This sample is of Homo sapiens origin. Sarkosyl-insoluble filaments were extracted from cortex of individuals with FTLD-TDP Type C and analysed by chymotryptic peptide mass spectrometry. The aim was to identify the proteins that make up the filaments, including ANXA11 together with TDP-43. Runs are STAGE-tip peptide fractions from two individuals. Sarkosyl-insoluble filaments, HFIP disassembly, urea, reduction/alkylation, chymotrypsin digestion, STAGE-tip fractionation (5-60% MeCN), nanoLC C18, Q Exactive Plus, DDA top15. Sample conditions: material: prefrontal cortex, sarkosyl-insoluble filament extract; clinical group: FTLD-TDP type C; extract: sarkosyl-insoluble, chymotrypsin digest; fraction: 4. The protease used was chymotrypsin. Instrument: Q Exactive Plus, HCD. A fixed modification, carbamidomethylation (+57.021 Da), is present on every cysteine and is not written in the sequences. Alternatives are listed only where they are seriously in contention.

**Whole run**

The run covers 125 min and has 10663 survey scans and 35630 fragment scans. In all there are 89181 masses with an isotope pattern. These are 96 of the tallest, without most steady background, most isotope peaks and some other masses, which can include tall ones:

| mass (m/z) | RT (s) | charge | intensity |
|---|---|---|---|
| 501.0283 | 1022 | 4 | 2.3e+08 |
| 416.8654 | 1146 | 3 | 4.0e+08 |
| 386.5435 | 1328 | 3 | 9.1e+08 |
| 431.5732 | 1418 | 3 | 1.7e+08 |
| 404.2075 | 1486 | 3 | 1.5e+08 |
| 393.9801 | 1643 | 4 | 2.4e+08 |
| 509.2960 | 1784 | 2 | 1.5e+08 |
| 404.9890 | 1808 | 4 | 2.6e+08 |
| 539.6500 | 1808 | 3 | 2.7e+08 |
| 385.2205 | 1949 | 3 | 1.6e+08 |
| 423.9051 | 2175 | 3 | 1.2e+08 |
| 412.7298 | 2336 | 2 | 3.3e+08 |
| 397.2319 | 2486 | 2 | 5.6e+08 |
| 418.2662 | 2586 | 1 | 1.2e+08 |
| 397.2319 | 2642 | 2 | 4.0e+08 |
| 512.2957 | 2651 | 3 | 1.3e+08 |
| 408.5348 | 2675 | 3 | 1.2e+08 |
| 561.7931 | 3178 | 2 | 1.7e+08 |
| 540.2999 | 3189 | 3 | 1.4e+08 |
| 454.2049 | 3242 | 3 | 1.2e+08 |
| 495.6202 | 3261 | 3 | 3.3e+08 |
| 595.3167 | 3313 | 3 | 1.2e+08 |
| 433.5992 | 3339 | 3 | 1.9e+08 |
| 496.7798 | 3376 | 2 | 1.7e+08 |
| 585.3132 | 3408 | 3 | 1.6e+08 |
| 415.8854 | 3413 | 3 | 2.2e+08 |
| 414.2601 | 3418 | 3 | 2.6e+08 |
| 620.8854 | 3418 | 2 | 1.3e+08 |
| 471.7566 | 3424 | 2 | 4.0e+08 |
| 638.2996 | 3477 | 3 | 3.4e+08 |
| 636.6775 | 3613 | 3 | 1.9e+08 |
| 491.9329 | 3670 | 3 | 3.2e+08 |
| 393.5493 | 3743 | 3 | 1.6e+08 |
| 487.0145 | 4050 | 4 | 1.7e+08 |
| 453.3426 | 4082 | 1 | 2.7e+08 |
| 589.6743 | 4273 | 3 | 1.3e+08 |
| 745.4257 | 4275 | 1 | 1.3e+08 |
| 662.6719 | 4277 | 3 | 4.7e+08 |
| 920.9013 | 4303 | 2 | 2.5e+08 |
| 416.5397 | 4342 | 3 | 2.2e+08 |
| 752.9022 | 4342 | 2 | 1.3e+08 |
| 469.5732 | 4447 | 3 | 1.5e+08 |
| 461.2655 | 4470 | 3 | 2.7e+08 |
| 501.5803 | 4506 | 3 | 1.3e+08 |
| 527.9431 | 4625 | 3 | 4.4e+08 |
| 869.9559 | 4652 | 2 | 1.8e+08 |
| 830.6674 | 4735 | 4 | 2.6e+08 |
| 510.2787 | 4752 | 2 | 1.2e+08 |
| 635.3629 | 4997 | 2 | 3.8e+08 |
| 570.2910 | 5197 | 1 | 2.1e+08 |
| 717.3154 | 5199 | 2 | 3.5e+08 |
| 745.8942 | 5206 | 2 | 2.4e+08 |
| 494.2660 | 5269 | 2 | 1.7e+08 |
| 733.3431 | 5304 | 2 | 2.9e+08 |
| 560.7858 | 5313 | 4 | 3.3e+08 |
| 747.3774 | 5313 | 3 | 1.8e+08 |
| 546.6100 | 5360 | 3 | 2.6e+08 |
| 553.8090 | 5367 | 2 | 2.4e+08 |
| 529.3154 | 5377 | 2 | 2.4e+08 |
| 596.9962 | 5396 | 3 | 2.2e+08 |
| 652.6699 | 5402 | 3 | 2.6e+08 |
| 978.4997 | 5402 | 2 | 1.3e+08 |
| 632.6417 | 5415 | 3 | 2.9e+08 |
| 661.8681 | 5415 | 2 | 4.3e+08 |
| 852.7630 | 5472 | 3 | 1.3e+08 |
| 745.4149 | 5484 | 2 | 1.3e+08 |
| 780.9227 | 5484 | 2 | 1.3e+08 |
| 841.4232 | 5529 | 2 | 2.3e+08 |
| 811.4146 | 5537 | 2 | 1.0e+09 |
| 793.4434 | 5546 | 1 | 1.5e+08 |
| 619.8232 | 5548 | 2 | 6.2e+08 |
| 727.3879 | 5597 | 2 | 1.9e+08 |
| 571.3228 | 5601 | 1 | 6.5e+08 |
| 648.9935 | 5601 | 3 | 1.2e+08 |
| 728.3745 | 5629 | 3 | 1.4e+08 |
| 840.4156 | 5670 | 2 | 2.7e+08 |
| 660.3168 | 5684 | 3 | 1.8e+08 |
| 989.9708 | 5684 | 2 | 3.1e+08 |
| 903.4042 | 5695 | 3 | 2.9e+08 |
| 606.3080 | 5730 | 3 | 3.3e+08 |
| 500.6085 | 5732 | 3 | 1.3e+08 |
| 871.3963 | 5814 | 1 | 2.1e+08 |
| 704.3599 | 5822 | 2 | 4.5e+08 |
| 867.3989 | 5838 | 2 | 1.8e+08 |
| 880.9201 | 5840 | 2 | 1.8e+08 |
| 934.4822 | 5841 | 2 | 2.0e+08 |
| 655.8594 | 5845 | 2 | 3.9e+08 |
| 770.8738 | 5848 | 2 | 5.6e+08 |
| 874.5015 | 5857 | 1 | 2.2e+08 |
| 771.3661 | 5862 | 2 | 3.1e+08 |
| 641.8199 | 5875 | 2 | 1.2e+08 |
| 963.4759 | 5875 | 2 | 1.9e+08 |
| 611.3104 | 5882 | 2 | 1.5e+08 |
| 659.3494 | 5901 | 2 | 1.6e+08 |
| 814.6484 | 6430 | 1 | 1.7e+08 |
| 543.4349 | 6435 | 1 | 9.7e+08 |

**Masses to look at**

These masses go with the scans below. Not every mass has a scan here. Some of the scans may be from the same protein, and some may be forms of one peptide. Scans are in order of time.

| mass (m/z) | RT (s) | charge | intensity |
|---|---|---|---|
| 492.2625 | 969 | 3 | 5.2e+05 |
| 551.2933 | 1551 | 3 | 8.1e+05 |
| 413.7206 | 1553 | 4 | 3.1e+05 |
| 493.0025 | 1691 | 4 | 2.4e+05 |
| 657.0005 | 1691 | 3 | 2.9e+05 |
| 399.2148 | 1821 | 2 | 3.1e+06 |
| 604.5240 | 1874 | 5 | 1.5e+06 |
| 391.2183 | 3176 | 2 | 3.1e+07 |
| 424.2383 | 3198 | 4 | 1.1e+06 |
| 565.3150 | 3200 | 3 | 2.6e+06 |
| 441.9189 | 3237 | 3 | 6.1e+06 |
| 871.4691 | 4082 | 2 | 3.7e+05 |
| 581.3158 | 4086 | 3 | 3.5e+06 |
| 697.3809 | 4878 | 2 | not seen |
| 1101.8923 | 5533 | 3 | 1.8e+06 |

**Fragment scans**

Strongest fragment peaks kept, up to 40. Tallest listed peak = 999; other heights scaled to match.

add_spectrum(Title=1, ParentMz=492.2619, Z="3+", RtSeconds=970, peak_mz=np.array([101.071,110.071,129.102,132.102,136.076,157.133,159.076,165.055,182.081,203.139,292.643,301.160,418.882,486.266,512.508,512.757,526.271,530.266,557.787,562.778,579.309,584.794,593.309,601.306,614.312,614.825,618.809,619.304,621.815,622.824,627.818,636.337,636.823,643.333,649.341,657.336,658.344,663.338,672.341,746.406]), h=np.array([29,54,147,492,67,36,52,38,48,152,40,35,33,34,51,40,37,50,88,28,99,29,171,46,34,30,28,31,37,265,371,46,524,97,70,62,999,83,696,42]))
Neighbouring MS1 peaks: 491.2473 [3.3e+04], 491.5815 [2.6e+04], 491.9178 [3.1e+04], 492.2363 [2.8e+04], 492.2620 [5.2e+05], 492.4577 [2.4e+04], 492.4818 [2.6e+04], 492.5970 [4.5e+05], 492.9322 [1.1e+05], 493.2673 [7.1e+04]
Ranked matches:
* SGRTQAQTRQASAL (prob. 0.99)
Protein: Band 4.1-like protein 1 (EPB41L1, Q9H4G0) (or a close relative)
Peak labels:
101.071 imm. Q
132.102 y(1)
159.076 internal AS
203.139 y(2)
292.643 b(6)-NH3(2+)
301.160 b(3)
530.266 b(5)
557.787 b(10)(2+)
584.794 b(11)-NH3(2+)
593.309 b(11)(2+)
601.306 b(6)
627.818 b(12)-H2O(2+)
636.823 b(12)(2+)
663.338 b(13)-H2O(2+)
672.341 b(13)(2+)
746.406 y(7)

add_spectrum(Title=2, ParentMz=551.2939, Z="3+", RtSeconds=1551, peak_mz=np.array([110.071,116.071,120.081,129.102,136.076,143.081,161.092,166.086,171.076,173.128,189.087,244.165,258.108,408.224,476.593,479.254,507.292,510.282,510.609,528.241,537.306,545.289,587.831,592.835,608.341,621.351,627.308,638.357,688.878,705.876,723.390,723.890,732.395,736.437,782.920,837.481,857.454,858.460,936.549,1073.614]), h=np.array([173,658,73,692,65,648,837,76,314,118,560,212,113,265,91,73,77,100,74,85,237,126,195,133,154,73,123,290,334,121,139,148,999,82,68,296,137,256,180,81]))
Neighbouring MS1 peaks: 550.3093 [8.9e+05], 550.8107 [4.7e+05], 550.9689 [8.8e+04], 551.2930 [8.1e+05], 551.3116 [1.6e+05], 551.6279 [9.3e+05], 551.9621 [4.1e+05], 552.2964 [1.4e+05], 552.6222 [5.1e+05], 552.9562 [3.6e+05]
Ranked matches:
* STSTTTHVTKTVKGGF (prob. 0.99)
Protein: Band 4.1-like protein 1 (EPB41L1, Q9H4G0)
Peak labels:
110.071 imm. H
120.081 imm. F
161.092 a(2)
166.086 y(1)
171.076 b(2)-H2O
189.087 b(2)
258.108 b(3)-H2O
408.224 y(4)
507.292 y(5)
537.306 y(10)(2+)
545.289 prec-H2O(3+)
587.831 y(11)(2+)
608.341 y(6)
638.357 y(12)(2+)
688.878 y(13)(2+)
723.390 y(14)-H2O(2+)
723.890 y(14)-NH3(2+)
732.395 y(14)(2+)
736.437 y(7)
782.920 y(15)(2+)
837.481 y(8)
936.549 y(9)
1073.614 y(10)

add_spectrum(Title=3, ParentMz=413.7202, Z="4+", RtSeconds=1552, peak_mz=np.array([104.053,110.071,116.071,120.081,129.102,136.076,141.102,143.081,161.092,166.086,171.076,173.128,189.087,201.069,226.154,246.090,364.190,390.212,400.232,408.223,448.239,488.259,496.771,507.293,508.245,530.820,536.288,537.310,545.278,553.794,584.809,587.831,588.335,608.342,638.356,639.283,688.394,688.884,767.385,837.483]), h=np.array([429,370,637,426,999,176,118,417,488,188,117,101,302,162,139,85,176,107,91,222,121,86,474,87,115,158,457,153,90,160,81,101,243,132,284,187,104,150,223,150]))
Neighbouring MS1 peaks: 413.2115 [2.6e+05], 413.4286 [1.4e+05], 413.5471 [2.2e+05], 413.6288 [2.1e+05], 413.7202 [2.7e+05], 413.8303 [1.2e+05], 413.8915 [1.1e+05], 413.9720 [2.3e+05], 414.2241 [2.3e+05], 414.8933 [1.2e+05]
The same neutral mass as scan 2, in a different charge state and at about the same time. Recurring here: scan 2's y(4), y(5), y(6), y(8), y(10)(2+), y(11)(2+), y(12)(2+) and y(13)(2+).
Ranked matches:
* STSTTTHVTKTVKGGF (prob. 0.99)
Protein: Band 4.1-like protein 1 (EPB41L1, Q9H4G0)
Peak labels:
110.071 imm. H
120.081 imm. F
161.092 a(2)
166.086 y(1)
171.076 b(2)-H2O
189.087 b(2)
390.212 y(4)-H2O
408.223 y(4)
507.293 y(5)
537.310 y(10)(2+)
587.831 y(11)(2+)
608.342 y(6)
638.356 y(12)(2+)
688.884 y(13)(2+)
837.483 y(8)

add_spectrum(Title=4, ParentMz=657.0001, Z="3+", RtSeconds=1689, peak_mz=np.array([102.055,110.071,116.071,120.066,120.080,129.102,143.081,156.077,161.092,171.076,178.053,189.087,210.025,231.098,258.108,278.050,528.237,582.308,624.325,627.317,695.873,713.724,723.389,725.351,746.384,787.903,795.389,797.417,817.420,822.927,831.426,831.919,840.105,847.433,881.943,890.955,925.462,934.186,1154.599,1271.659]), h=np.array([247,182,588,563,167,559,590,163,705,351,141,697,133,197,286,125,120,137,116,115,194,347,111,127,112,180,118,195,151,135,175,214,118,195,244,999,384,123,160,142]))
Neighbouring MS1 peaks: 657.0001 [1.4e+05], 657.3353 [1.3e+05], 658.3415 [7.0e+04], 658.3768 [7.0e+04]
Relative to scan 2, the neutral mass is about 317.12 Da heavier. Shared peaks include scan 2's b(2). Moved by the same mass, divided by the ion's charge: scan 2's y(4) to 725.351 (y(7) here), y(6) to 925.462 (y(9) here), y(8) to 1154.599 (y(11) here), y(10)(2+) to 695.873 (y(13)(2+) here), y(11)(2+) to 746.384 (y(14)(2+) here).
Ranked matches:
* STSTTTHVTKTVKGGFSET (prob. 0.99)
Protein: Band 4.1-like protein 1 (EPB41L1, Q9H4G0)
Peak labels:
102.055 y(1)-H2O
110.071 imm. H
120.066 y(1)
120.080 imm. F
161.092 a(2)
171.076 b(2)-H2O
189.087 b(2)
231.098 y(2)-H2O
258.108 b(3)-H2O
695.873 y(13)(2+)
725.351 y(7)
746.384 y(14)(2+)
787.903 y(15)-H2O(2+)
817.420 b(16)(2+)
847.433 y(16)(2+)
881.943 y(17)-H2O(2+)
890.955 y(17)(2+)
925.462 y(9)
1154.599 y(11)

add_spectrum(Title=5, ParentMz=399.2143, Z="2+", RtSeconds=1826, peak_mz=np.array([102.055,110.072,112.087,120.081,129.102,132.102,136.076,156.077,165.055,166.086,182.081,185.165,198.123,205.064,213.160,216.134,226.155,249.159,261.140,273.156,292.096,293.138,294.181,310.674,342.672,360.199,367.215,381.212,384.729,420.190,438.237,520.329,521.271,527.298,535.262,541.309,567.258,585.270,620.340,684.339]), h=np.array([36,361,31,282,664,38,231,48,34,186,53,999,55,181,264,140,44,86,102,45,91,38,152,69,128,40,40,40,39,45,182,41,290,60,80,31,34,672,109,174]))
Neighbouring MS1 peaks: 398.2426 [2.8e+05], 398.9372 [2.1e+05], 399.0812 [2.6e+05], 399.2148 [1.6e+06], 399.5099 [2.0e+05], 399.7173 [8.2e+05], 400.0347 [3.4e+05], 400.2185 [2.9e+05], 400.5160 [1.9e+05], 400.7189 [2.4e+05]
Ranked matches:
* LVM[Oxidation]GSKF (prob. 0.99)
Protein: Band 4.1-like protein 1 (EPB41L1, Q9H4G0)
Peak labels:
120.081 imm. F
166.086 y(1)
185.165 a(2)
198.123 internal SK-H2O
205.064 internal M[Oxidation]G
213.160 b(2)
216.134 internal SK
261.140 y(5)-CH4SO(2+)
273.156 internal GSK
292.096 internal M[Oxidation]GS
293.138 y(5)(2+)
294.181 y(2)
310.674 y(6)-CH4SO(2+)
342.672 y(6)(2+)
360.199 b(3)
367.215 prec-CH4SO(2+)
381.212 y(3)
420.190 internal M[Oxidation]GSK
438.237 y(4)
521.271 y(5)-CH4SO
567.258 y(5)-H2O
585.270 y(5)
620.340 y(6)-CH4SO
684.339 y(6)

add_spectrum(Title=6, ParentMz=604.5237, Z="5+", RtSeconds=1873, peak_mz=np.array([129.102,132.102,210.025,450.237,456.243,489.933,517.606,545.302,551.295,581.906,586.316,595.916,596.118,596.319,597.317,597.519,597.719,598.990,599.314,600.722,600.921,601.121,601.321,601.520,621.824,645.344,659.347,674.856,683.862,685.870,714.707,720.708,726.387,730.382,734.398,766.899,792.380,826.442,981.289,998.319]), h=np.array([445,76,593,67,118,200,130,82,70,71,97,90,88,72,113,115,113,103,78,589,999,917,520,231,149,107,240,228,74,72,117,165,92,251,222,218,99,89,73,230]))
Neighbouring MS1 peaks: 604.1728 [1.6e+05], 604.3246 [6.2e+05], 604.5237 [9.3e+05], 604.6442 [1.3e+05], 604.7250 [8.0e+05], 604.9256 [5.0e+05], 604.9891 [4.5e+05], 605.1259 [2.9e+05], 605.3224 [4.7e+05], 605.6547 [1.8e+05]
Ranked matches:
* ERERRLPSSPASPSPKGTPEKANERAGL at M+1 (prob. 0.90)
Protein: Band 4.1-like protein 1 (EPB41L1, Q9H4G0)
Peak labels:
132.102 y(1)
456.243 b(12)(3+)
489.933 y(14)(3+)
517.606 b(14)(3+)
545.302 y(5)
551.295 y(16)(3+)
596.319 b(10)-NH3(2+)
600.722 prec-H2O(5+)
600.921 prec-NH3(5+)
601.121 prec-NH3(5+)+i
601.321 prec-NH3(5+)+2i
601.520 prec-NH3(5+)+3i
621.824 y(12)(2+)
645.344 b(18)(3+)
659.347 y(6)
674.856 b(12)-H2O(2+)
683.862 b(12)(2+)
685.870 y(13)(2+)
720.708 b(20)(3+)
730.382 y(7)
734.398 y(14)(2+)
766.899 b(14)-H2O(2+)
826.442 y(16)(2+)

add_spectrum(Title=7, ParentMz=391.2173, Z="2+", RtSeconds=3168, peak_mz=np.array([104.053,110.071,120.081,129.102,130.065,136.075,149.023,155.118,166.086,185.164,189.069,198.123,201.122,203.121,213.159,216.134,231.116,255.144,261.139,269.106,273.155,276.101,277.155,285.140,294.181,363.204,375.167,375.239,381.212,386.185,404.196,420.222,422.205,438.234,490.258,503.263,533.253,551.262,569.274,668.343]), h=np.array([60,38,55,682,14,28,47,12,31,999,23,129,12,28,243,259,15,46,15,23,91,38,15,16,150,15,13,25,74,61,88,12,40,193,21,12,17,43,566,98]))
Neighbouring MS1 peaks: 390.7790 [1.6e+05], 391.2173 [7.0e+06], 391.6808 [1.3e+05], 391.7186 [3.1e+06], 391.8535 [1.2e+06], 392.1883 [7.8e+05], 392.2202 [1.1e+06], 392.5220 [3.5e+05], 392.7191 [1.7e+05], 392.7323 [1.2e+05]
Relative to scan 5, this peptide measures about 15.99 Da lighter. Shared peaks include scan 5's b(2), y(1), y(2), y(3) and y(4). Moved by the same mass, divided by the ion's charge: that scan's y(5) to 569.274, y(5)(2+) to 285.140, y(6) to 668.343.
Ranked matches:
* LVMGSKF (prob. 0.99)
Protein: Band 4.1-like protein 1 (EPB41L1, Q9H4G0)
Peak labels:
104.053 imm. M
120.081 imm. F
166.086 y(1)
185.164 a(2)
189.069 internal MG
198.123 internal SK-H2O
203.121 internal VM-CO
213.159 b(2)
216.134 internal SK
231.116 internal VM
255.144 internal GSK-H2O
273.155 internal GSK
276.101 internal MGS
277.155 y(2)-NH3
285.140 y(5)(2+)
294.181 y(2)
363.204 y(3)-H2O
375.167 internal VMGS
381.212 y(3)
404.196 internal MGSK
420.222 y(4)-H2O
438.234 y(4)
551.262 y(5)-H2O
569.274 y(5)
668.343 y(6)

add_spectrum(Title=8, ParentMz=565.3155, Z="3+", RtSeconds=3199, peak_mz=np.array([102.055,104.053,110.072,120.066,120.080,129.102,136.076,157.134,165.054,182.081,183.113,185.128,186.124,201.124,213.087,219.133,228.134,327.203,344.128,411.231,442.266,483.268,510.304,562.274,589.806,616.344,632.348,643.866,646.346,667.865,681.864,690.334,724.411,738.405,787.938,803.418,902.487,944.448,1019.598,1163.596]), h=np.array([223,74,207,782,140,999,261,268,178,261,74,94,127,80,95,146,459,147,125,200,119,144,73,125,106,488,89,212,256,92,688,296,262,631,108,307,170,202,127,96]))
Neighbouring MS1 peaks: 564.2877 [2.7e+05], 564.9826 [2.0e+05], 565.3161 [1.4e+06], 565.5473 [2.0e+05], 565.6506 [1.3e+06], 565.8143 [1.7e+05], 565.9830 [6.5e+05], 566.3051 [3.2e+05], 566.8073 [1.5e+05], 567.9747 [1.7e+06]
Ranked matches:
* AIKEAKLQHPDMLVT (prob. 0.99)
Protein: Band 4.1-like protein 1 (EPB41L1, Q9H4G0)
Peak labels:
102.055 y(1)-H2O
104.053 imm. M
110.072 imm. H
120.066 y(1)
157.134 a(2)
185.128 b(2)
201.124 y(2)-H2O
213.087 internal PD
219.133 y(2)
344.128 internal PDM
442.266 b(4)
510.304 b(9)(2+)
616.344 b(11)(2+)
681.864 b(12)(2+)
738.405 b(13)(2+)
787.938 b(14)(2+)
1019.598 b(9)

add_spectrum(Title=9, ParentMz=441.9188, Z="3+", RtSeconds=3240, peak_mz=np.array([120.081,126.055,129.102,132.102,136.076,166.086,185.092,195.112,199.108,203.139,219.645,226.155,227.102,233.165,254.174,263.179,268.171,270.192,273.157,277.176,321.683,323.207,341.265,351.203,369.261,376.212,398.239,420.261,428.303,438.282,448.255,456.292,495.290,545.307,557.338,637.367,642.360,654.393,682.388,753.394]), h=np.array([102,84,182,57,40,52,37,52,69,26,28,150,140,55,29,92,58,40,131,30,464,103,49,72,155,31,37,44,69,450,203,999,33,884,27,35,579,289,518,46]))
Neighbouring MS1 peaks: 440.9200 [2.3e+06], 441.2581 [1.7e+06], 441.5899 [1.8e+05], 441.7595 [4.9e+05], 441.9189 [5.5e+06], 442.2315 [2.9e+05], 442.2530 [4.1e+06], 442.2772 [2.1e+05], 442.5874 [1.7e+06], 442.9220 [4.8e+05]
Ranked matches:
* RLVSPEPPPKGF (prob. 0.99)
Protein: Band 4.1-like protein 1 (EPB41L1, Q9H4G0)
Peak labels:
120.081 imm. F
166.086 y(1)
185.092 internal SP
195.112 internal PP
199.108 internal PE-CO
219.645 b(4)-H2O(2+)
226.155 internal PK
227.102 internal PE
268.171 b(5)-H2O(2+)
270.192 b(2)
273.157 y(5)(2+)
277.176 b(5)(2+)
321.683 y(6)(2+)
323.207 internal PPK
341.265 a(3)
351.203 y(3)
369.261 b(3)
420.261 internal PPPK
438.282 b(4)-H2O
448.255 y(4)
456.292 b(4)
545.307 y(5)
642.360 y(6)
654.393 a(6)
682.388 b(6)
753.394 y(7)-H2O

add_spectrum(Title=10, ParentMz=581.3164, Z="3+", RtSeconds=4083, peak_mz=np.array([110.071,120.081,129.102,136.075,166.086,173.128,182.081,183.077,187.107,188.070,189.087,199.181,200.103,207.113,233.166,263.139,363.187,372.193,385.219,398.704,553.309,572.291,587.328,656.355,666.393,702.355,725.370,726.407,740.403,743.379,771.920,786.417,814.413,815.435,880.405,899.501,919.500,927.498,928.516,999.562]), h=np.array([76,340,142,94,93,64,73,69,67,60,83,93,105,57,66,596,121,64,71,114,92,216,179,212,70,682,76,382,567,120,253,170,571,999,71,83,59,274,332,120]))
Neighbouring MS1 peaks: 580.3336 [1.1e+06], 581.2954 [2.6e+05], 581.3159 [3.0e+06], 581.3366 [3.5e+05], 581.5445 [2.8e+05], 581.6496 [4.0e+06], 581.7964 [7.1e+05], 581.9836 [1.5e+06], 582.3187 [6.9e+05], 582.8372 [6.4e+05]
Ranked matches:
* AQTRQASALIDRPAPF (prob. 0.99)
Protein: Band 4.1-like protein 1 (EPB41L1, Q9H4G0)
Peak labels:
120.081 imm. F
166.086 y(1)
183.077 b(2)-NH3
200.103 b(2)
263.139 y(2)
363.187 b(7)-H2O(2+)
372.193 b(7)(2+)
385.219 internal IDR
398.704 b(8)-H2O(2+)
587.328 y(5)
702.355 y(6)
725.370 b(7)-H2O
740.403 b(14)(2+)
743.379 b(7)
771.920 y(14)(2+)
786.417 a(8)
814.413 b(8)
815.435 y(7)
899.501 a(9)
927.498 b(9)
928.516 y(8)
999.562 y(9)

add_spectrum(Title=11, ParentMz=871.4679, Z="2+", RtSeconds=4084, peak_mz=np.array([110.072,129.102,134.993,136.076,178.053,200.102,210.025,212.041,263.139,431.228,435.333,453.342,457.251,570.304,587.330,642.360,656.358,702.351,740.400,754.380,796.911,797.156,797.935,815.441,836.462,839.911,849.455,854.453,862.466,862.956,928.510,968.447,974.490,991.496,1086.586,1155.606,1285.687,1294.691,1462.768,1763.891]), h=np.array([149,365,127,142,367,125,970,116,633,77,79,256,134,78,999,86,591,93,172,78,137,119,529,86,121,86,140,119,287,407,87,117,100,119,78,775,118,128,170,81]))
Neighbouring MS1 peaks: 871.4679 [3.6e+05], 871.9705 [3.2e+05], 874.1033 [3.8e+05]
The same neutral mass as scan 10, in a different charge state and at about the same time. Shared peaks include scan 10's b(2), b(14)(2+), y(2), y(5), y(6), y(7) and y(8).
Ranked matches:
* AQTRQASALIDRPAPF (prob. 0.99)
Protein: Band 4.1-like protein 1 (EPB41L1, Q9H4G0)
Peak labels:
200.102 b(2)
263.139 y(2)
431.228 y(4)
457.251 b(4)
570.304 y(5)-NH3
587.330 y(5)
702.351 y(6)
740.400 b(14)(2+)
815.441 y(7)
862.466 prec-H2O(2+)
862.956 prec-NH3(2+)
928.510 y(8)
1086.586 y(10)
1155.606 b(11)
1285.687 y(12)
1294.691 b(12)-NH3
1462.768 b(14)-NH3

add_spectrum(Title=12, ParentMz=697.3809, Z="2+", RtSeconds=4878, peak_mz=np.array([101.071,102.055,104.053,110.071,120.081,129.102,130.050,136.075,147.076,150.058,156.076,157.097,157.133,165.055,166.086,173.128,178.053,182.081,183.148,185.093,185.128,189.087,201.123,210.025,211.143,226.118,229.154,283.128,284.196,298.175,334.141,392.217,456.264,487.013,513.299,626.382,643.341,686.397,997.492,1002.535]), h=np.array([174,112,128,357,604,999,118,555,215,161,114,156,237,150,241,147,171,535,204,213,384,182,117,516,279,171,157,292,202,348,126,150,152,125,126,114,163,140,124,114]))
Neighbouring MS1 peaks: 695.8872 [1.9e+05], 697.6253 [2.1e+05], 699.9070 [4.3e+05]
Ranked matches:
* SPIIGKDVLTSTY (prob. 0.90)
Protein: Band 4.1-like protein 1 (EPB41L1, Q9H4G0)
Peak labels:
136.075 imm. Y
157.097 a(2)
182.081 y(1)
185.093 b(2)
283.128 y(2)
284.196 internal IIG
298.175 b(3)

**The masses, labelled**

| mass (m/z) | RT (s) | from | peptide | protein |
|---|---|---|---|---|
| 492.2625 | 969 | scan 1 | SGRTQAQTRQASAL | EPB41L1 (or a close relative) |
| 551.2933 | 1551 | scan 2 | STSTTTHVTKTVKGGF | EPB41L1 |
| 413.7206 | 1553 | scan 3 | STSTTTHVTKTVKGGF | EPB41L1 |
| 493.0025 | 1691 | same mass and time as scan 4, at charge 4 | STSTTTHVTKTVKGGFSET | EPB41L1 |
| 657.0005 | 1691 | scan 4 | STSTTTHVTKTVKGGFSET | EPB41L1 |
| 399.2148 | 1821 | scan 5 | LVM[Oxidation]GSKF | EPB41L1 |
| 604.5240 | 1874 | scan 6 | ERERRLPSSPASPSPKGTPEKANERAGL at M+1 | EPB41L1 |
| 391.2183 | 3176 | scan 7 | LVMGSKF | EPB41L1 |
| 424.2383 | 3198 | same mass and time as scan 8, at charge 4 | AIKEAKLQHPDMLVT | EPB41L1 |
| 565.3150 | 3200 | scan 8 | AIKEAKLQHPDMLVT | EPB41L1 |
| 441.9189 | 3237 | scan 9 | RLVSPEPPPKGF | EPB41L1 |
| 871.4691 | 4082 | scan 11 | AQTRQASALIDRPAPF | EPB41L1 |
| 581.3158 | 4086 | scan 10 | AQTRQASALIDRPAPF | EPB41L1 |
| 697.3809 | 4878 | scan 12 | SPIIGKDVLTSTY | EPB41L1 |
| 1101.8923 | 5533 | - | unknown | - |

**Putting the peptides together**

- Scans 1, 2, 3, 4, 5, 6, 7, 8, 9, 10, 11 and 12: 9 peptides of Band 4.1-like protein 1 (EPB41L1, Q9H4G0). These scans cover residues 375-393, 396-416, 533-560, 784-796, 804-822 and 845-859 of its 881 residues. 1 of the peptides could also come from a close relative.